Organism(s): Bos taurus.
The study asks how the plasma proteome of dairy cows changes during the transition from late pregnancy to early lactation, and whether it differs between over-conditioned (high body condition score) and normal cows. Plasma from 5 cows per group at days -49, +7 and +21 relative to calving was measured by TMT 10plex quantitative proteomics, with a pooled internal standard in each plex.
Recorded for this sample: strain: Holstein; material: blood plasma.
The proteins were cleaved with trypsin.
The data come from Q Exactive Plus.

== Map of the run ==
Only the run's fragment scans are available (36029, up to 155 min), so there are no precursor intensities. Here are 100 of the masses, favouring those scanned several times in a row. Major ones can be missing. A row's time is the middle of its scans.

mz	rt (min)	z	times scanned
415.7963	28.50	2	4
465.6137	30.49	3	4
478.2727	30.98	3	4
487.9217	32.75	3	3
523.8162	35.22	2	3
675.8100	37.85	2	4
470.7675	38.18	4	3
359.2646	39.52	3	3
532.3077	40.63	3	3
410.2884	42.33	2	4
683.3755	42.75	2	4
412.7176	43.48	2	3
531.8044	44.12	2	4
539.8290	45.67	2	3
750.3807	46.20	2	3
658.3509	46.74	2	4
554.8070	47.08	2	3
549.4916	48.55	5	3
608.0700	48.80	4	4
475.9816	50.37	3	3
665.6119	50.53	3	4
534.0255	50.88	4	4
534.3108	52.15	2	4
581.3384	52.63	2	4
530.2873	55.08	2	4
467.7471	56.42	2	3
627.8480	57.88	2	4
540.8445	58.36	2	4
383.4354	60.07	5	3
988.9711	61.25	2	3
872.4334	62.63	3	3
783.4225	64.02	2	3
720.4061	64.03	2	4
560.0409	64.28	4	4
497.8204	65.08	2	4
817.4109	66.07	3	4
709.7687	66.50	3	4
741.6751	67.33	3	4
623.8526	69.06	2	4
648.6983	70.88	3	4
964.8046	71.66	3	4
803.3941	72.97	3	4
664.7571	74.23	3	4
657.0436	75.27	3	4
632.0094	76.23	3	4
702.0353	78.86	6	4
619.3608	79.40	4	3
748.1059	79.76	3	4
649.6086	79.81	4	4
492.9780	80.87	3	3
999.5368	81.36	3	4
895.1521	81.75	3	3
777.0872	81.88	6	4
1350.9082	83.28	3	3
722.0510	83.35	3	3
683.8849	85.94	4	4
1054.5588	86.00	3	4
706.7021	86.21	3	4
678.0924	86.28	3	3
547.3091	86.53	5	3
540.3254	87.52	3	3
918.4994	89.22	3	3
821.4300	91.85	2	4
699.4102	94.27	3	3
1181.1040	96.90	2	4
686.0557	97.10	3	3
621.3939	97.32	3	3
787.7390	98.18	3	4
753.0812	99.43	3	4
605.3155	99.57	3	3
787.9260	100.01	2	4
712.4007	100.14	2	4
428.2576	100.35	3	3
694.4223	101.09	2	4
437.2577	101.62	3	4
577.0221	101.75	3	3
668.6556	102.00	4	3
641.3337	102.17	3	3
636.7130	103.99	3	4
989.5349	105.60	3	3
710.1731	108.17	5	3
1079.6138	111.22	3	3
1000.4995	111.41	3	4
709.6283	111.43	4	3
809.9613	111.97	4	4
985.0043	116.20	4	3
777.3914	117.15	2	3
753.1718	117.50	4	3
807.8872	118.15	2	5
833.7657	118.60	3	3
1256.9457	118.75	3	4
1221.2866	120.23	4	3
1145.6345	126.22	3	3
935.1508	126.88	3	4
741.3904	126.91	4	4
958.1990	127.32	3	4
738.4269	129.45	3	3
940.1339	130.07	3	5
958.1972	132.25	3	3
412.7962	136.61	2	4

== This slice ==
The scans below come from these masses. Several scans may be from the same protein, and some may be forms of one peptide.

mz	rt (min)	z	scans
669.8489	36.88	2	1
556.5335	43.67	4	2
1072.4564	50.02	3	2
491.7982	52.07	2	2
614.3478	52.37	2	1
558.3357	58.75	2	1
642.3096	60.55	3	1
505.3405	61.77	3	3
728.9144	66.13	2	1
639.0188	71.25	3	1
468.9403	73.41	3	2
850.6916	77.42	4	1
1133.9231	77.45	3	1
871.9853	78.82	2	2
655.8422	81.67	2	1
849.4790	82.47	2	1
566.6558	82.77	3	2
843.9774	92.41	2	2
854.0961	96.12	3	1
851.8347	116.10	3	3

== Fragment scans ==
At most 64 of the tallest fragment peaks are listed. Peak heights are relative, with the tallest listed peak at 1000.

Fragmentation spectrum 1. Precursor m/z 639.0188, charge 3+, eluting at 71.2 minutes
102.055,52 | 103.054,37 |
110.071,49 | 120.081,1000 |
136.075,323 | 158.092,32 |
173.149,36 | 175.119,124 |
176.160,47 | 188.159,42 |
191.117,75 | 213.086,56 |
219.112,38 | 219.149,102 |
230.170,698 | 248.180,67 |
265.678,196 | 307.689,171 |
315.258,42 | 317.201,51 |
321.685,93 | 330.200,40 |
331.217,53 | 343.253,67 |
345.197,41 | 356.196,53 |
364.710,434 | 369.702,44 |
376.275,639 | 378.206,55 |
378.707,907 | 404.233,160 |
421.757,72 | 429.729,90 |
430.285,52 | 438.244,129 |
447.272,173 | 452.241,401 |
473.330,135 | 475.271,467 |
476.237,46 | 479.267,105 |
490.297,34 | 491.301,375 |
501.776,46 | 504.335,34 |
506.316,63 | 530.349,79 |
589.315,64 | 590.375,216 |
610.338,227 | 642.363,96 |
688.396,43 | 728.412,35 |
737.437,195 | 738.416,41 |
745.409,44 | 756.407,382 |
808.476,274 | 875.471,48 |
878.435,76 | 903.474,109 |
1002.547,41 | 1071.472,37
Putative peptide: none found

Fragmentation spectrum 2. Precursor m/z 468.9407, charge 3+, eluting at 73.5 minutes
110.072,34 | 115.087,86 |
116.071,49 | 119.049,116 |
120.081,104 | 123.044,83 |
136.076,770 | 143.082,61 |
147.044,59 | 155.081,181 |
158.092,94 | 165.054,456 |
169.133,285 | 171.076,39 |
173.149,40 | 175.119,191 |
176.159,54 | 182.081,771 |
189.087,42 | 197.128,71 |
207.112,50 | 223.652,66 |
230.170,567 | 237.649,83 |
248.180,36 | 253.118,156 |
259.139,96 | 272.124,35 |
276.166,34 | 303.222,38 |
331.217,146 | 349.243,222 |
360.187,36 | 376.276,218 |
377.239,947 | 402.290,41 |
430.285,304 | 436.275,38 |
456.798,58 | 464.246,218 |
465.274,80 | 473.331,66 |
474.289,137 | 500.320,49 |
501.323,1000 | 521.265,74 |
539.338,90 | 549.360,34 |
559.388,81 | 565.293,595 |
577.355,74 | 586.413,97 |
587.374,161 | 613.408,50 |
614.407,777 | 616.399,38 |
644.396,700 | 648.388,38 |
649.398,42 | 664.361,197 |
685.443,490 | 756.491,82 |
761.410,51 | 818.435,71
Putative peptide: [TMT6plex]-FPLGPVTSTTR
Est. probability: 0.99
From: Alpha-1B-glycoprotein (A1BG, Q2KJF1)
Ions assigned:
ion	m/z
b1	377.239
b4	644.396
y5	565.293
whole tag	230.170
a1	349.243
y4	464.246
y6	664.361
y1	175.119
b3	587.374
b2	474.289
immonium F	120.081
y2-NH3	259.139
y1-NH3	158.092
y8	818.435
y7	761.410
a4	616.399
y3-NH3	360.187
y2	276.166

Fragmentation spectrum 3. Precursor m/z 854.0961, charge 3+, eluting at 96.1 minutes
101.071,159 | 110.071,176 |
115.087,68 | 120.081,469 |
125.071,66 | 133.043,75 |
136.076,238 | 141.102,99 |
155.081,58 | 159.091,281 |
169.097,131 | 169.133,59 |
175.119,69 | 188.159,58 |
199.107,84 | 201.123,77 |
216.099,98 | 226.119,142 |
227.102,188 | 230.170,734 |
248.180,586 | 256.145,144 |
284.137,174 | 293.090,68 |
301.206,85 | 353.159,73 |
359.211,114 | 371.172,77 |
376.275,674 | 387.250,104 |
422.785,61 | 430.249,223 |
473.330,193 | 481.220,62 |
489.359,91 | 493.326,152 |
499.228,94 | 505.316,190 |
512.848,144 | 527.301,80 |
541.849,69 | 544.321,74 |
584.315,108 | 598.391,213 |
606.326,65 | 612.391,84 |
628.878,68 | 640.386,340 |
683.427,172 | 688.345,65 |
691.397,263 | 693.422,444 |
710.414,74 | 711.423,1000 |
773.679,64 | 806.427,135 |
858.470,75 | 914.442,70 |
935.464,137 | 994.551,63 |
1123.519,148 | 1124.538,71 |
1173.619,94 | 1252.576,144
Putative peptide: [TMT6plex]-AEPLAPWSQVEGMEDWEK[TMT6plex]
Est. probability: 0.99
From: Zinc-alpha-2-glycoprotein (AZGP1, Q3ZCH5)
Ions assigned:
ion	m/z
b5	711.423
whole tag	230.170
y1	376.275
b4	640.386
immonium W	159.091
y3	691.397
b2	430.249
y2	505.316
a5	683.427
immonium Q	101.071
y7	1123.519
y8	1252.576
y5	935.464
y4	806.427
internal PWSQ	499.228
b1	301.206
a4	612.391
b3	527.301
internal PWS	371.172
internal PWS-H2O	353.159
b7	994.551

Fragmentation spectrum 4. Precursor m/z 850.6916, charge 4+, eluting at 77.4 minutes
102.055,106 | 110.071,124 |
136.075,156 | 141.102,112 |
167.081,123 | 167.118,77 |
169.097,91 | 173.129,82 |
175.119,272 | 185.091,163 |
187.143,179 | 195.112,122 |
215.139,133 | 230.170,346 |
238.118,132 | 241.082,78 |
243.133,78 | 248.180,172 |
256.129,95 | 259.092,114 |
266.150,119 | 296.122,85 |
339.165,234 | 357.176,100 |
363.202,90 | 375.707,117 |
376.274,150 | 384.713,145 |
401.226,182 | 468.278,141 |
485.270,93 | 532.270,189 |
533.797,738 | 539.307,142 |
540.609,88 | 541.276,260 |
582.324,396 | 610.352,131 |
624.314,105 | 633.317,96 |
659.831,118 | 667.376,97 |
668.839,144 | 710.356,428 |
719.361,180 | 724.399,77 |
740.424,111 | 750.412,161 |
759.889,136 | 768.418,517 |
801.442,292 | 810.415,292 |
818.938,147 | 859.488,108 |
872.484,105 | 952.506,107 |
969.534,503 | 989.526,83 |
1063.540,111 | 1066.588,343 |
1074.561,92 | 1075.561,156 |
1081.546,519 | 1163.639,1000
Putative peptide: [TMT6plex]-THAAGTPSEPSATVTIEELDPPPAPTLTVDR
Est. probability: 0.99
From: Alpha-1B-glycoprotein (A1BG, Q2KJF1)
Ions assigned:
ion	m/z
y11	1163.639
y10++	533.797
b9	1081.546
b6	768.418
y9	969.534
b13-H2O++	710.356
y11++	582.324
whole tag	230.170
y10	1066.588
y7	801.442
b15-H2O++	810.415
y1	175.119
b9++	541.276
b9-H2O++	532.270
y7++	401.226
b13++	719.361
internal TI-CO	187.143
internal PS	185.091
b6-H2O	750.412
b6++	384.713
b12++	668.839
b3	539.307
b2	468.278
b14-H2O++	759.889
internal TI	215.139
internal GTP-H2O	238.118
b4	610.352
immonium H	110.071
internal PS-H2O	167.081
y3++	195.112
internal PPA	266.150
b12-H2O++	659.831
b6-H2O++	375.707
internal EE	259.092
internal PA-CO	141.102
a6	740.424
b9-H2O	1063.540
b8	952.506
immonium E	102.055
b11-H2O++	624.314
y8	872.484
internal PSAT	357.176
b5	667.376
b11++	633.317
internal GTP	256.129
y9++	485.270
internal PA	169.097
internal PPPA	363.202
internal IE	243.133
internal EE-H2O	241.082

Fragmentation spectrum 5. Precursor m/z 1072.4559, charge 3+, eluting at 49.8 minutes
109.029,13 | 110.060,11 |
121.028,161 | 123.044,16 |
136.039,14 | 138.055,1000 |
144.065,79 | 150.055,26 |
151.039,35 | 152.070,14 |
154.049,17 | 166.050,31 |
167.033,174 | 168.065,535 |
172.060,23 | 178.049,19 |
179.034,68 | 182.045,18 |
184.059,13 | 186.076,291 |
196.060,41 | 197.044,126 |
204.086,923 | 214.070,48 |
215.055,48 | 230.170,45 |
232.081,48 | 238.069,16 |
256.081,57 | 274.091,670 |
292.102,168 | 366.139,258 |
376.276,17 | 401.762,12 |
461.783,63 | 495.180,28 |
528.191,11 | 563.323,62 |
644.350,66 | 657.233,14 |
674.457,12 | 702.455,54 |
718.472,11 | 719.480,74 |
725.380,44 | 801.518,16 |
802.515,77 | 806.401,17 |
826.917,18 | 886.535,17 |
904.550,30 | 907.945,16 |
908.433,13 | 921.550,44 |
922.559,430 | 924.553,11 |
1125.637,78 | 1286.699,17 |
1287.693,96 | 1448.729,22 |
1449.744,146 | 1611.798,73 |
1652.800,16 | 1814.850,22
Putative peptide: no reliable match

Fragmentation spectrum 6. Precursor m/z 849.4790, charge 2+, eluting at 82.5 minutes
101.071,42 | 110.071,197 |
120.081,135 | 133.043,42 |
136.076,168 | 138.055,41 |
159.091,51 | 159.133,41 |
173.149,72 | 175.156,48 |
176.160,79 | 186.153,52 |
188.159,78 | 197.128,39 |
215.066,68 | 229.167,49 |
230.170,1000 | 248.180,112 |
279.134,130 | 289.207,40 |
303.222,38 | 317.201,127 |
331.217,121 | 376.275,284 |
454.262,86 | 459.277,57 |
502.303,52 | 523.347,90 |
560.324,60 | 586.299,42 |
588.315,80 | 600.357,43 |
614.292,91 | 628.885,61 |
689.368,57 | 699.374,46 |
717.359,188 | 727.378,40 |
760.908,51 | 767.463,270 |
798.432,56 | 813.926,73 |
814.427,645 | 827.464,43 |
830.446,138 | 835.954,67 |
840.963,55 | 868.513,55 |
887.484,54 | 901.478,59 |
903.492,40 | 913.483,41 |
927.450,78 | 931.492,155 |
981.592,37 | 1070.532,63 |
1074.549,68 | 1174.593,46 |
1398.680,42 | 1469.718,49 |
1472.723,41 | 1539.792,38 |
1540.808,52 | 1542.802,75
Putative peptide: [TMT6plex]-TQEELTPFFK[TMT6plex]
Est. probability: 0.99
From: Apolipoprotein A-II (APOA2, P81644)
Ions assigned:
ion	m/z
whole tag	230.170
y1	376.275
y4	767.463
b4	717.359
b6	931.492
b5	830.446
immonium F	120.081
b1	331.217
y2	523.347
b3	588.315
a3	560.324
b2	459.277
a4	689.368
precursor-NH3++	840.963
y5	868.513
immonium Q	101.071
b6-H2O	913.483
a6	903.492
a1	303.222
y6	981.592

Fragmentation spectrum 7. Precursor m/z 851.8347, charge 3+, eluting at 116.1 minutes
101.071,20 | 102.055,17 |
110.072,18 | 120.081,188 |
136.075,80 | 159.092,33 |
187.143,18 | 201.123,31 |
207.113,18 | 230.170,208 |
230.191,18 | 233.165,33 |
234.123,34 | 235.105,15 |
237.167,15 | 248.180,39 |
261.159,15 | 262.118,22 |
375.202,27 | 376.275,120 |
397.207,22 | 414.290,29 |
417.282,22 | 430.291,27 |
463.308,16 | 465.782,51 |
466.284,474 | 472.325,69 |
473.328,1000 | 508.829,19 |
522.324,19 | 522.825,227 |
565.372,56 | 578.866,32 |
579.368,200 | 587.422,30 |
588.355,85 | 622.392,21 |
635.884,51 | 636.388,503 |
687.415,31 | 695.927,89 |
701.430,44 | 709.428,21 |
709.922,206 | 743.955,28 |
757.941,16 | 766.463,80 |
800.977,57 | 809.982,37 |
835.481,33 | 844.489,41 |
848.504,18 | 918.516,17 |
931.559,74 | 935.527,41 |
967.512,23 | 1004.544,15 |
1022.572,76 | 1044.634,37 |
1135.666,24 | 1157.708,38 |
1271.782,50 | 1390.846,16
Putative peptide: [TMT6plex]-K[TMT6plex]AGTDLLNFLSSFIDPK[TMT6plex]
Est. probability: 0.99
From: Apolipoprotein A-II (APOA2, P81644)
Ions assigned:
ion	m/z
y2	473.328
b8++	636.388
b5++	466.284
b6++	522.825
whole tag	230.170
b9++	709.922
b7++	579.368
immonium F	120.081
y1	376.275
y3	588.355
b10++	766.463
y7	1022.572
b5	931.559
b11-H2O++	800.977
b8	1271.782
y4	701.430
b12-H2O++	844.489
y6	935.527
b6	1044.634
b11++	809.982
internal NF-CO	234.123
internal FL-CO	233.165
internal LS	201.123
b1	587.422
internal LNF	375.202
y8	1135.666
internal NF	262.118
y5	848.504
internal SF-CO	207.113
y6-NH3	918.516
b10-NH3++	757.941
y2++	237.167
internal FL	261.159
internal SF	235.105

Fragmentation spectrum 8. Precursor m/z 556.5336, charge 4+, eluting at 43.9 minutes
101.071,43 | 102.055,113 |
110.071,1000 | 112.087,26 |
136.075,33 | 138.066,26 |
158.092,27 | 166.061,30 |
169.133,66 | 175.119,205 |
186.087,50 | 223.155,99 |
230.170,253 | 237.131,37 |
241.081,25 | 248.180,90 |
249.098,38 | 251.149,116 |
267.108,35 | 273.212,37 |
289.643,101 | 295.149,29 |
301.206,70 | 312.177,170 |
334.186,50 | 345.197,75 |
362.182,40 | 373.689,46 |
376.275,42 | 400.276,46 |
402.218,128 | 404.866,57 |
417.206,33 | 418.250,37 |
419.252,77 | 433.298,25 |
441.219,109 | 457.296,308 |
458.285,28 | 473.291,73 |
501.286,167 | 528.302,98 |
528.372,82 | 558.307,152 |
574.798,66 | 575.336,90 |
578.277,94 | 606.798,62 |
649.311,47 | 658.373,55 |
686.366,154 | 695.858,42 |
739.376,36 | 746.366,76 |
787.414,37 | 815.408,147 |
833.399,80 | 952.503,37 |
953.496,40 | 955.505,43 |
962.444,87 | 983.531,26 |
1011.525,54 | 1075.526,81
Putative peptide: [TMT6plex]-DGVGQEPVHLESPAHEHR
Est. probability: 0.99
From: Alpha-1B-glycoprotein (A1BG, Q2KJF1)
Ions assigned:
ion	m/z
immonium H	110.071
whole tag	230.170
y1	175.119
y2	312.177
b3	501.286
b5	686.366
b4	558.307
b6	815.408
b2	402.218
internal HL	251.149
immonium E	102.055
y3	441.219
y4++	289.643
internal HL-CO	223.155
y4	578.277
y8	962.444
y9	1075.526
y7	833.399
y6	746.366
b1	345.197
a3	473.291
b9++	574.798
y10++	606.798
y10+++	404.866
a5	658.373
b8	1011.525
internal GQ	186.087
internal PVH	334.186
y5	649.311
y6++	373.689
immonium Q	101.071
b11++	695.858
internal HE-H2O	249.098
a6	787.414
b12++	739.376
internal HE	267.108
y7++	417.206
y2-NH3	295.149
y1-NH3	158.092
a8	983.531
immonium R-NH3	112.087

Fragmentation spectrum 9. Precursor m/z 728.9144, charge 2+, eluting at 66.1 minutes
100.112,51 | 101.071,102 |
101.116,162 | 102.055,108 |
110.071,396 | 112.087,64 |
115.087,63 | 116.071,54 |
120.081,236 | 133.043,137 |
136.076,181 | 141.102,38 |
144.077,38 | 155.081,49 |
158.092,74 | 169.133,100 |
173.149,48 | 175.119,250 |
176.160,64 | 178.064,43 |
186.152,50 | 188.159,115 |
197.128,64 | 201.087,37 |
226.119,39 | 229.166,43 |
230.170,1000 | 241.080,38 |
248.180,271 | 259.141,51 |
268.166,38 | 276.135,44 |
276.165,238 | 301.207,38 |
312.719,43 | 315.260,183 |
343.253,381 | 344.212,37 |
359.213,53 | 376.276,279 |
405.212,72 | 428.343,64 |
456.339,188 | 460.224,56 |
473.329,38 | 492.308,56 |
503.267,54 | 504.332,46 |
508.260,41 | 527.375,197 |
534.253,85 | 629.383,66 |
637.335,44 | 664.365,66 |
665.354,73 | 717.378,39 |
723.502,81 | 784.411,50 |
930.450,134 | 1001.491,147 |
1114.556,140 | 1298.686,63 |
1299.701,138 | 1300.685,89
Putative peptide: [TMT6plex]-LIAPVAEEETR
Est. probability: 0.99
From: L-lactate dehydrogenase B chain (LDHB, Q5E9B1)
Ions assigned:
ion	m/z
whole tag	230.170
b1	343.253
y1	175.119
y2	276.165
b3	527.375
b2	456.339
a1	315.260
y9	1001.491
y10	1114.556
y8	930.450
immonium E	102.055
y4	534.253
b5	723.502
y1-NH3	158.092
y3	405.212
a2	428.343
immonium R-NH3	112.087
y2-NH3	259.141
internal APV	268.166

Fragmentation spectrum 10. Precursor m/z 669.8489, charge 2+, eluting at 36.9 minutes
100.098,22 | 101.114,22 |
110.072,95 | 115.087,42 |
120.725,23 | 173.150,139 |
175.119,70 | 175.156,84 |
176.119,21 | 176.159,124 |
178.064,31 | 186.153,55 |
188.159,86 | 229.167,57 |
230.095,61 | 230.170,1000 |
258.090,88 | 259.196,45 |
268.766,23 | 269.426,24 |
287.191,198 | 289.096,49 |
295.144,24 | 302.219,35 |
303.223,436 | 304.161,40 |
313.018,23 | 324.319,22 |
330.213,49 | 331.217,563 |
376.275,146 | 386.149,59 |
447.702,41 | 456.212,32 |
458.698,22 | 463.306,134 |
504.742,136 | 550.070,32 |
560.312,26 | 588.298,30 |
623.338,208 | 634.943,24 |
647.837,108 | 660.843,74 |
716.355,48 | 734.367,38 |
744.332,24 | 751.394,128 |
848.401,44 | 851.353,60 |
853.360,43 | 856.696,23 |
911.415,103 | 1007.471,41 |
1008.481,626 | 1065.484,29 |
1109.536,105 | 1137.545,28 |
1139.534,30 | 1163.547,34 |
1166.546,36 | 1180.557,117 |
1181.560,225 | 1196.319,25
Putative peptide: [TMT6plex]-TPC[Carbamidomethyl]QC[Carbamidomethyl]SK[TMT6plex]
Est. probability: 0.99
From: Ig-like domain-containing protein (A0A3Q1LPG0)
Ions assigned:
ion	m/z
whole tag	230.170
y6	1008.481
b1	331.217
a1	303.223
y3	623.338
y1	376.275
y6++	504.742
y2	463.306
y4	751.394
y5	911.415
internal PC[Carbamidomethyl]	258.090
precursor-H2O++	660.843
internal PC[Carbamidomethyl]-CO	230.095
internal PC[Carbamidomethyl]Q	386.149
internal C[Carbamidomethyl]Q	289.096
b4	716.355
y5-NH3++	447.702
y4-NH3	734.367
y5++	456.212
b3	588.298
a3	560.312

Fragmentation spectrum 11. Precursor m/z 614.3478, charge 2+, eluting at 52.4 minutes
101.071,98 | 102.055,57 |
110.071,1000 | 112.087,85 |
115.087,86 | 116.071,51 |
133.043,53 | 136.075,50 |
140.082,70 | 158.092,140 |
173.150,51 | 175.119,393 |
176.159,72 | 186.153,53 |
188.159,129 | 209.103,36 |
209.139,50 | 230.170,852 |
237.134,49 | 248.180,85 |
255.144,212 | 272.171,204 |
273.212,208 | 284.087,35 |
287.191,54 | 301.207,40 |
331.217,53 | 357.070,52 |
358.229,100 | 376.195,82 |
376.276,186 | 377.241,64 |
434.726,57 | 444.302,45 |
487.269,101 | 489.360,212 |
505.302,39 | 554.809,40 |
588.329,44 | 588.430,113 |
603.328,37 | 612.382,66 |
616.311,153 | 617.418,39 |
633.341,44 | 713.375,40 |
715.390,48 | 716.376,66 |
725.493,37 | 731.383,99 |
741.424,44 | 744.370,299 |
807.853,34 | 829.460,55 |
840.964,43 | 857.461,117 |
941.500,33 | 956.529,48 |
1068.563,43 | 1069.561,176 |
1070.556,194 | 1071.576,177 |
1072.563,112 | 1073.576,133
Putative peptide: [TMT6plex]-GAEEQLVPR
Est. probability: 0.99
From: Alpha-1B-glycoprotein (A1BG, Q2KJF1)
Ions assigned:
ion	m/z
whole tag	230.170
y1	175.119
b5	744.370
y2-NH3	255.144
y2	272.171
b4	616.311
y1-NH3	158.092
b6	857.461
b3	487.269
b2	358.229
immonium Q	101.071
immonium R-NH3	112.087
y5	612.382
a5	716.376
immonium E	102.055
a6	829.460
b1	287.191
b7	956.529
y6	741.424
y8	941.500

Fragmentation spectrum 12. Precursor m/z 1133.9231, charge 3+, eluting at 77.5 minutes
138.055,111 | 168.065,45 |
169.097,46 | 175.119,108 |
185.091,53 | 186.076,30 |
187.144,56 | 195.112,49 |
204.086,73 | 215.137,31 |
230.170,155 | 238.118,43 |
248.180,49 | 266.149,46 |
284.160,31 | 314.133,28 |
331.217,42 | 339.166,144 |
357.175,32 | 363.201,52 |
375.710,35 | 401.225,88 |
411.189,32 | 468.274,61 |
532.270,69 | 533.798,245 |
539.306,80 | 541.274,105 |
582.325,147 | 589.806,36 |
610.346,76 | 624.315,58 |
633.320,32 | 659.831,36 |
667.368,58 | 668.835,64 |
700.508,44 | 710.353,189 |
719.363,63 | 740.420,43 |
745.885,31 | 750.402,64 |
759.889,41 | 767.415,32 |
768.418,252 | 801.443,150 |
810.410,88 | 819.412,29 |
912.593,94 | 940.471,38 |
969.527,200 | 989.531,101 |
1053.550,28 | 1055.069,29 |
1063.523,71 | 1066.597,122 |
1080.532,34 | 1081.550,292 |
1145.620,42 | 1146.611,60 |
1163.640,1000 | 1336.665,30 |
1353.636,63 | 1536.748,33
Same neutral mass as scan 4, at another charge and at about the same time. Recurring here: that scan's y3++, y7, y7++, y9, y10, y10++, y11 and y11++.
Putative peptide: [TMT6plex]-THAAGTPSEPSATVTIEELDPPPAPTLTVDR
Est. probability: 0.99
From: Alpha-1B-glycoprotein (A1BG, Q2KJF1)
Ions assigned:
ion	m/z
y11	1163.640
b9	1081.550
b6	768.418
y10++	533.798
y9	969.527
b13-H2O++	710.353
whole tag	230.170
y7	801.443
y11++	582.325
y10	1066.597
y1	175.119
b9++	541.274
y7++	401.225
b15-H2O++	810.410
b3	539.306
b4	610.346
b9-H2O	1063.523
b9-H2O++	532.270
b12++	668.835
b6-H2O	750.402
b13++	719.363
b2	468.274
y11-NH3	1146.611
b5	667.368
b11-H2O++	624.315
internal TI-CO	187.144
internal PS	185.091
internal PPPA	363.201
y3++	195.112
internal PA	169.097
internal PPA	266.149
a6	740.420
y11-H2O	1145.620
b1	331.217
b14-H2O++	759.889
b17++	940.471
b10++	589.806
b12-H2O++	659.831
b6-H2O++	375.710
internal PSAT	357.175
b11++	633.320
internal PSEP	411.189
internal TI	215.137
b12	1336.665
b15++	819.412
a9	1053.550
internal PSE	314.133

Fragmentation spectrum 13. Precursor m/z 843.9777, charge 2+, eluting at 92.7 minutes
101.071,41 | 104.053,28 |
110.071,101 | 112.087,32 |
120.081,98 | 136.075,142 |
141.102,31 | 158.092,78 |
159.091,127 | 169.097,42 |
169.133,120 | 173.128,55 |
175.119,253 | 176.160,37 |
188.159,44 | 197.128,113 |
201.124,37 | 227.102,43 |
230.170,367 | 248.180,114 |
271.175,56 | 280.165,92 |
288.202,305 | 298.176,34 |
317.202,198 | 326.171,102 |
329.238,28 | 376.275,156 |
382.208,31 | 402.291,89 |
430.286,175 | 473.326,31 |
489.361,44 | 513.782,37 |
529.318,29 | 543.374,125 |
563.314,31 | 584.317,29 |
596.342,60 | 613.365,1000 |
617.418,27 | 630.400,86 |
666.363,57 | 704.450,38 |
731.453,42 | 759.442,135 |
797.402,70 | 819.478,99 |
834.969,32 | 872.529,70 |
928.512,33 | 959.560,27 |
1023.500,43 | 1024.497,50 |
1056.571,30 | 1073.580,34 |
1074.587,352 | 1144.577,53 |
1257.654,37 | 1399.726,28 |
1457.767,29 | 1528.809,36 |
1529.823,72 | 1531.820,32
Putative peptide: [TMT6plex]-SLLSELSDPVELR
Est. probability: 0.99
From: Alpha-1B-glycoprotein (A1BG, Q2KJF1)
Ions assigned:
ion	m/z
y5	613.365
whole tag	230.170
b8	1074.587
y2	288.202
y1	175.119
b1	317.202
b2	430.286
b5	759.442
b3	543.374
internal PV-CO	169.133
internal PV	197.128
internal PVE	326.171
a2	402.291
b4	630.400
y1-NH3	158.092
b6	872.529
y5-NH3	596.342
y2-NH3	271.175
internal LS-CO	173.128
y10	1144.577
a5	731.453
internal LS	201.124
y11	1257.654
y8	928.512
immonium R-NH3	112.087
precursor-H2O++	834.969
b8-H2O	1056.571
b7	959.560

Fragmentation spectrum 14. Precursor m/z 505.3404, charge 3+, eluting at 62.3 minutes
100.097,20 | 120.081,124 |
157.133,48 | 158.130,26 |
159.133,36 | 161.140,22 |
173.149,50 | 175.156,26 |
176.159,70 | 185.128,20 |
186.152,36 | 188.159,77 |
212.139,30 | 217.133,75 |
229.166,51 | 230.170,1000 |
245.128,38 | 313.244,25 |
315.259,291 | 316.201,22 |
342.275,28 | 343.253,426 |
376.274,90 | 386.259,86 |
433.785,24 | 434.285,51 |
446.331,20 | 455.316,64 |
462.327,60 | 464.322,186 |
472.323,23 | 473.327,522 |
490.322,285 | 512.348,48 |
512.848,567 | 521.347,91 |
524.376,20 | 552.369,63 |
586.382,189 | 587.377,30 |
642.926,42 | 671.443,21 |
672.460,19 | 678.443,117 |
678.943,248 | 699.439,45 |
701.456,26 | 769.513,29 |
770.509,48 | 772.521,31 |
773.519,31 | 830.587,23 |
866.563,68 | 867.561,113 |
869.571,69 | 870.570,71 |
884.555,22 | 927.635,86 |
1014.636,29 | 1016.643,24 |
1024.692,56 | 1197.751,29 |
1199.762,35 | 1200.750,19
Putative peptide: [TMT6plex]-ILNK[TMT6plex]NPK[TMT6plex]
Est. probability: 0.45
From: Alkaline phosphatase, tissue-nonspecific isozyme (ALPL, P09487), if the peptide is right
Ions assigned:
ion	m/z
whole tag	230.170
y2	473.327
b1	343.253
a1	315.259
y6++	586.382
b4++	464.322
b5++	521.347
y1	376.274
b4	927.635
b4-H2O++	455.316
b3-H2O	552.369
y3	587.377

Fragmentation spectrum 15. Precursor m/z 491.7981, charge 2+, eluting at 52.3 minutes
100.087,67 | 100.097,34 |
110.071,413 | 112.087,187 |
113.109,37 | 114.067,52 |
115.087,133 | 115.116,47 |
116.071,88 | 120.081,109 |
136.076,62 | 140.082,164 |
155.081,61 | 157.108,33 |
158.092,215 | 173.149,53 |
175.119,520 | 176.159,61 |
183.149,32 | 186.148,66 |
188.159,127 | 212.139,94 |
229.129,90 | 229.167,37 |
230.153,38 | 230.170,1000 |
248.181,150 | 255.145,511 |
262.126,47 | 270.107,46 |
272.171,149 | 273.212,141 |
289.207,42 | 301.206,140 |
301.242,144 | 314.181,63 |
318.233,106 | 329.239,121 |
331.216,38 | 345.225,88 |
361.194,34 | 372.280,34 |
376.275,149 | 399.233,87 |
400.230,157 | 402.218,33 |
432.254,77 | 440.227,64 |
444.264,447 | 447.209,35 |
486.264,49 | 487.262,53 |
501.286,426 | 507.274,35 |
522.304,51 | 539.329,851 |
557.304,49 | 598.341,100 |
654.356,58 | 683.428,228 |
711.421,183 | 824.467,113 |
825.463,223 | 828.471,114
Putative peptide: [TMT6plex]-VDGPLPR
Est. probability: 0.98
From: Alpha-1B-glycoprotein (A1BG, Q2KJF1) (or a close relative)
Ions assigned:
ion	m/z
whole tag	230.170
y5	539.329
y1	175.119
y2-NH3	255.145
b2	444.264
b3	501.286
a5	683.428
y1-NH3	158.092
immonium R-NH3	112.087
b5	711.421
y2	272.171
a1	301.242
b1	329.239
b4	598.341
internal GP	155.081
y6	654.356
y5-NH3	522.304
internal DGP	270.107
y1-H2O	157.108

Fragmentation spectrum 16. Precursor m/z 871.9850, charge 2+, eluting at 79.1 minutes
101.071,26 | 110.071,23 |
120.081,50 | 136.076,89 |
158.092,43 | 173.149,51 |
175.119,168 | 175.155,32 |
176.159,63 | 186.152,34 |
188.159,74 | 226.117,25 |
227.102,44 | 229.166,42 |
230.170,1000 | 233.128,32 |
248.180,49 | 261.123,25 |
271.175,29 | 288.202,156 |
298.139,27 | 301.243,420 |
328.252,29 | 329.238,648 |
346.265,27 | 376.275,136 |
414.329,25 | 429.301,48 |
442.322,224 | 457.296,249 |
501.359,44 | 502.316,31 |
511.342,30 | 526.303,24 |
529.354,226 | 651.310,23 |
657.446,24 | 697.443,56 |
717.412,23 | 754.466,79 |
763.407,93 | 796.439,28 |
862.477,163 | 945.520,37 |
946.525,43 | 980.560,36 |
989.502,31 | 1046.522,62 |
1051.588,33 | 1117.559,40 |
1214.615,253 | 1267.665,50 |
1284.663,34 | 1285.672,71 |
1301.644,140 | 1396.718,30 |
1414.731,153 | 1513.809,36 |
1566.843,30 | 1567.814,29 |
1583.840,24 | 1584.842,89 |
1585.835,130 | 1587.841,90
Putative peptide: [TMT6plex]-VLSPAGPEAQFELR
Est. probability: 0.99
From: Alpha-1B-glycoprotein (A1BG, Q2KJF1)
Ions assigned:
ion	m/z
whole tag	230.170
b1	329.238
a1	301.243
y11	1214.615
b3	529.354
b2	442.322
y1	175.119
y2	288.202
y13	1414.731
y12	1301.644
y6	763.407
b6	754.466
y9	1046.522
b5	697.443
immonium F	120.081
a3	501.359
internal PE	227.102
y1-NH3	158.092
y10	1117.559
b8	980.560
b9	1051.588
y8	989.502
y13-H2O	1396.718
b3-H2O	511.342
y2-NH3	271.175
internal PEA	298.139
immonium Q	101.071
internal PAG	226.117
a2	414.329

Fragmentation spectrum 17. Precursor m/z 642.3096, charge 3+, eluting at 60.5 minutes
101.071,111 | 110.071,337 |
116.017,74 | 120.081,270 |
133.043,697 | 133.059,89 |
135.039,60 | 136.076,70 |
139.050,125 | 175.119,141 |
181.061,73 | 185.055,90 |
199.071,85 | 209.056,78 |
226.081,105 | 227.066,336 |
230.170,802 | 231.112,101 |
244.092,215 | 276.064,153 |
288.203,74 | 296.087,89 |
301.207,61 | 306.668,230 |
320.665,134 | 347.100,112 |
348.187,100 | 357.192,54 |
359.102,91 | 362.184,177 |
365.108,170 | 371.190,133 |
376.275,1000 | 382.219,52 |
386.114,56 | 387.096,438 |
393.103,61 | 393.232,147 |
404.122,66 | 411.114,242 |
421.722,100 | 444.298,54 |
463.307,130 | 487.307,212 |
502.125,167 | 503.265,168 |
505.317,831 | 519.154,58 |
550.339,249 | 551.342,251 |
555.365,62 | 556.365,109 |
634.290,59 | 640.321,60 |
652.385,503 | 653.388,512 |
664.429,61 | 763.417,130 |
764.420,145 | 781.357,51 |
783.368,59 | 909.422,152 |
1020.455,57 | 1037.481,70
Putative peptide: [TMT6plex]-EGSHTFQGAFGC[Carbamidomethyl]ELR
Est. probability: 0.99
From: Zinc-alpha-2-glycoprotein (AZGP1, Q3ZCH5)
Ions assigned:
ion	m/z
whole tag	230.170
immonium C(cam)	133.043
immonium H	110.071
immonium F	120.081
b5-H2O++	362.184
b3	503.265
y8	909.422
y1	175.119
b4++	320.665
b5++	371.190
immonium Q	101.071
y2	288.203
y9	1037.481
b4	640.321
y5	634.290
y9-NH3	1020.455
y6	781.357

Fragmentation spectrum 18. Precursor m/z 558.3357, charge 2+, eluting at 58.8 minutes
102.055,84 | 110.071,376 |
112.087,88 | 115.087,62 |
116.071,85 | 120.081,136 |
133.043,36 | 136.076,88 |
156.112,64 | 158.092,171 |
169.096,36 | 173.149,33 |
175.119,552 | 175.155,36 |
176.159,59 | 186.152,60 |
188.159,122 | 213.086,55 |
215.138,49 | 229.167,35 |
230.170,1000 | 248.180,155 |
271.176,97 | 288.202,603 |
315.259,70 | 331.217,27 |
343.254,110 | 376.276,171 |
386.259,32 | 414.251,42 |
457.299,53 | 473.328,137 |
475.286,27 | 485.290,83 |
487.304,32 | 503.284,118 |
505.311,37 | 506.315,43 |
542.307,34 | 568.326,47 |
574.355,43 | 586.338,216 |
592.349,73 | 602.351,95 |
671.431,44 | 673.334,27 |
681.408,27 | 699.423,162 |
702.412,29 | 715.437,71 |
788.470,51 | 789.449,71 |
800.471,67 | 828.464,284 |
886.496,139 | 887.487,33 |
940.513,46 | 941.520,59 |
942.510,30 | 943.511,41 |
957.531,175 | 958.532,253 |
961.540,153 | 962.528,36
Putative peptide: [TMT6plex]-PSATLELR
Est. probability: 0.99
From: Alpha-1B-glycoprotein (A1BG, Q2KJF1)
Ions assigned:
ion	m/z
whole tag	230.170
y2	288.202
y1	175.119
b6	828.464
b4	586.338
y1-NH3	158.092
b5	699.423
y2-NH3	271.176
immonium R-NH3	112.087
immonium E	102.055
b3	485.290
y7	789.449
a6	800.471
a3	457.299
b4-H2O	568.326
a5	671.431
b2	414.251
a2	386.259
y6	702.412
b5-H2O	681.408

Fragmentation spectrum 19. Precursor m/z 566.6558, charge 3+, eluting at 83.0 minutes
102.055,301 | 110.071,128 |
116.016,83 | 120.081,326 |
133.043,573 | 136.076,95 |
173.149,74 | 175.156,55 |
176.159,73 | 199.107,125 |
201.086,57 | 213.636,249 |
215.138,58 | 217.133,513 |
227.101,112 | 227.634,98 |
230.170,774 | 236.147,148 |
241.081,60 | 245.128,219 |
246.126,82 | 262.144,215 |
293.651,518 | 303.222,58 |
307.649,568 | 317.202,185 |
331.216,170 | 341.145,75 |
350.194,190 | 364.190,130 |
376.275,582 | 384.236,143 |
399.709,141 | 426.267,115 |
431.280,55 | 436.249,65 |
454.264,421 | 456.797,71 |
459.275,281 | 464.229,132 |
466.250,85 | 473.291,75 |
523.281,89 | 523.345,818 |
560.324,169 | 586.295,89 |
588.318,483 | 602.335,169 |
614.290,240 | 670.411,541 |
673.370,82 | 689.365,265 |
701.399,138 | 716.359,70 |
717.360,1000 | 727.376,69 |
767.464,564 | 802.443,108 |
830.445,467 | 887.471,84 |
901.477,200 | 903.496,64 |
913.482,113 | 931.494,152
The same neutral mass as scan 6, in a different charge state. Recurring here: scan 6's b2, b3, b4, b5, b6, y1, y2 and y4.
Putative peptide: [TMT6plex]-TQEELTPFFK[TMT6plex]
Est. probability: 0.99
From: Apolipoprotein A-II (APOA2, P81644)
Ions assigned:
ion	m/z
b4	717.360
y2	523.345
whole tag	230.170
y1	376.275
y4	767.464
y3	670.411
internal PF-CO	217.133
b3	588.318
b5	830.445
immonium F	120.081
immonium E	102.055
b2	459.275
a4	689.365
internal PF	245.128
b1	331.216
a3	560.324
b6	931.494
y4++	384.236
internal TP	199.107
b6-H2O	913.482
a6	903.496
internal LT	215.138
a1	303.222
a2	431.280

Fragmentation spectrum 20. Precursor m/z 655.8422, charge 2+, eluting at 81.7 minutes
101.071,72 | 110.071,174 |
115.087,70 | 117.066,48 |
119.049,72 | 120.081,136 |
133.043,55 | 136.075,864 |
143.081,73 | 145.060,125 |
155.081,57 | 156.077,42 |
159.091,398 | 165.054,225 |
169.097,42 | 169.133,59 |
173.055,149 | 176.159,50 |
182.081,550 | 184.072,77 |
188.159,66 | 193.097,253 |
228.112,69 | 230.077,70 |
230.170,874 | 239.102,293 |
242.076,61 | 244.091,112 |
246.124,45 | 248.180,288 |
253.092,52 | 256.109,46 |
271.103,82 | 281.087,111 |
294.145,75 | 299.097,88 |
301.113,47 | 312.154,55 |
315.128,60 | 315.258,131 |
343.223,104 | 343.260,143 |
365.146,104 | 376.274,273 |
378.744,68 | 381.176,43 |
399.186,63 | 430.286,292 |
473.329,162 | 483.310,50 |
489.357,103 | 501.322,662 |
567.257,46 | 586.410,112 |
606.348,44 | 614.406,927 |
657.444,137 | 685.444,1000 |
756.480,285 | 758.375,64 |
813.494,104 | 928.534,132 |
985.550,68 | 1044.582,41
Putative peptide: [TMT6plex]-LSALAAGDGSGY
Est. probability: 0.99
From: Alpha-1B-glycoprotein (A1BG, Q2KJF1)
Ions assigned:
ion	m/z
b5	685.444
b4	614.406
whole tag	230.170
immonium Y	136.075
b3	501.322
y1	182.081
y2	239.102
b2	430.286
b6	756.480
a3	473.329
internal GD	173.055
a5	657.444
b8	928.534
a1	315.258
internal GS	145.060
a4	586.410
internal AGD	244.091
b7	813.494
y4-H2O	365.146
internal AA	143.081
internal AA-CO	115.087
internal GDG	230.077
b9	985.550
internal AAGD	315.128
b3-H2O	483.310
internal GS-CO	117.066
internal AGDG	301.113

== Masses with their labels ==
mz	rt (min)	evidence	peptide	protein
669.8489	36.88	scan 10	[TMT6plex]-TPC[Carbamidomethyl]QC[Carbamidomethyl]SK[TMT6plex]	Ig-like domain-containing protein (A0A3Q1LPG0)
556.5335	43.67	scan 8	[TMT6plex]-DGVGQEPVHLESPAHEHR	A1BG
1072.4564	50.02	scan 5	unassigned	-
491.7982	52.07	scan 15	[TMT6plex]-VDGPLPR	A1BG (or a close relative)
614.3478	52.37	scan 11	[TMT6plex]-GAEEQLVPR	A1BG
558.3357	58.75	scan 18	[TMT6plex]-PSATLELR	A1BG
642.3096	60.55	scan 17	[TMT6plex]-EGSHTFQGAFGC[Carbamidomethyl]ELR	AZGP1
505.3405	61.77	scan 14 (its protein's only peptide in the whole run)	[TMT6plex]-ILNK[TMT6plex]NPK[TMT6plex] (only a guess)	ALPL, if the peptide is right (rests on one peptide)
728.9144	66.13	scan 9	[TMT6plex]-LIAPVAEEETR	LDHB
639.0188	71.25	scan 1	unassigned	-
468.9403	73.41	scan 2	[TMT6plex]-FPLGPVTSTTR	A1BG
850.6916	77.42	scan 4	[TMT6plex]-THAAGTPSEPSATVTIEELDPPPAPTLTVDR	A1BG
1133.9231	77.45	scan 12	[TMT6plex]-THAAGTPSEPSATVTIEELDPPPAPTLTVDR	A1BG
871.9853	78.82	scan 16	[TMT6plex]-VLSPAGPEAQFELR	A1BG
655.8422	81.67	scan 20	[TMT6plex]-LSALAAGDGSGY	A1BG
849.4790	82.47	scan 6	[TMT6plex]-TQEELTPFFK[TMT6plex]	APOA2
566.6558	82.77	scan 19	[TMT6plex]-TQEELTPFFK[TMT6plex]	APOA2
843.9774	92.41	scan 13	[TMT6plex]-SLLSELSDPVELR	A1BG
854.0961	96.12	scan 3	[TMT6plex]-AEPLAPWSQVEGMEDWEK[TMT6plex]	AZGP1
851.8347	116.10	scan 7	[TMT6plex]-K[TMT6plex]AGTDLLNFLSSFIDPK[TMT6plex]	APOA2

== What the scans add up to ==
- Scans 2, 4, 8, 11, 12, 13, 15, 16, 18 and 20: 9 peptides of Alpha-1B-glycoprotein (A1BG, Q2KJF1). These scans cover residues 63-91, 189-219, 249-257, 269-280, 357-370, 396-410 and 487-499 of its 503 residues. 1 of the peptides could also come from a close relative.
- Scans 3 and 17: 2 peptides of Zinc-alpha-2-glycoprotein (AZGP1, Q3ZCH5). These scans cover residues 65-82 and 109-123 of its 299 residues.
- Scans 6, 7 and 19: 2 peptides of Apolipoprotein A-II (APOA2, P81644). These scans cover residues 68-94 of its 100 residues.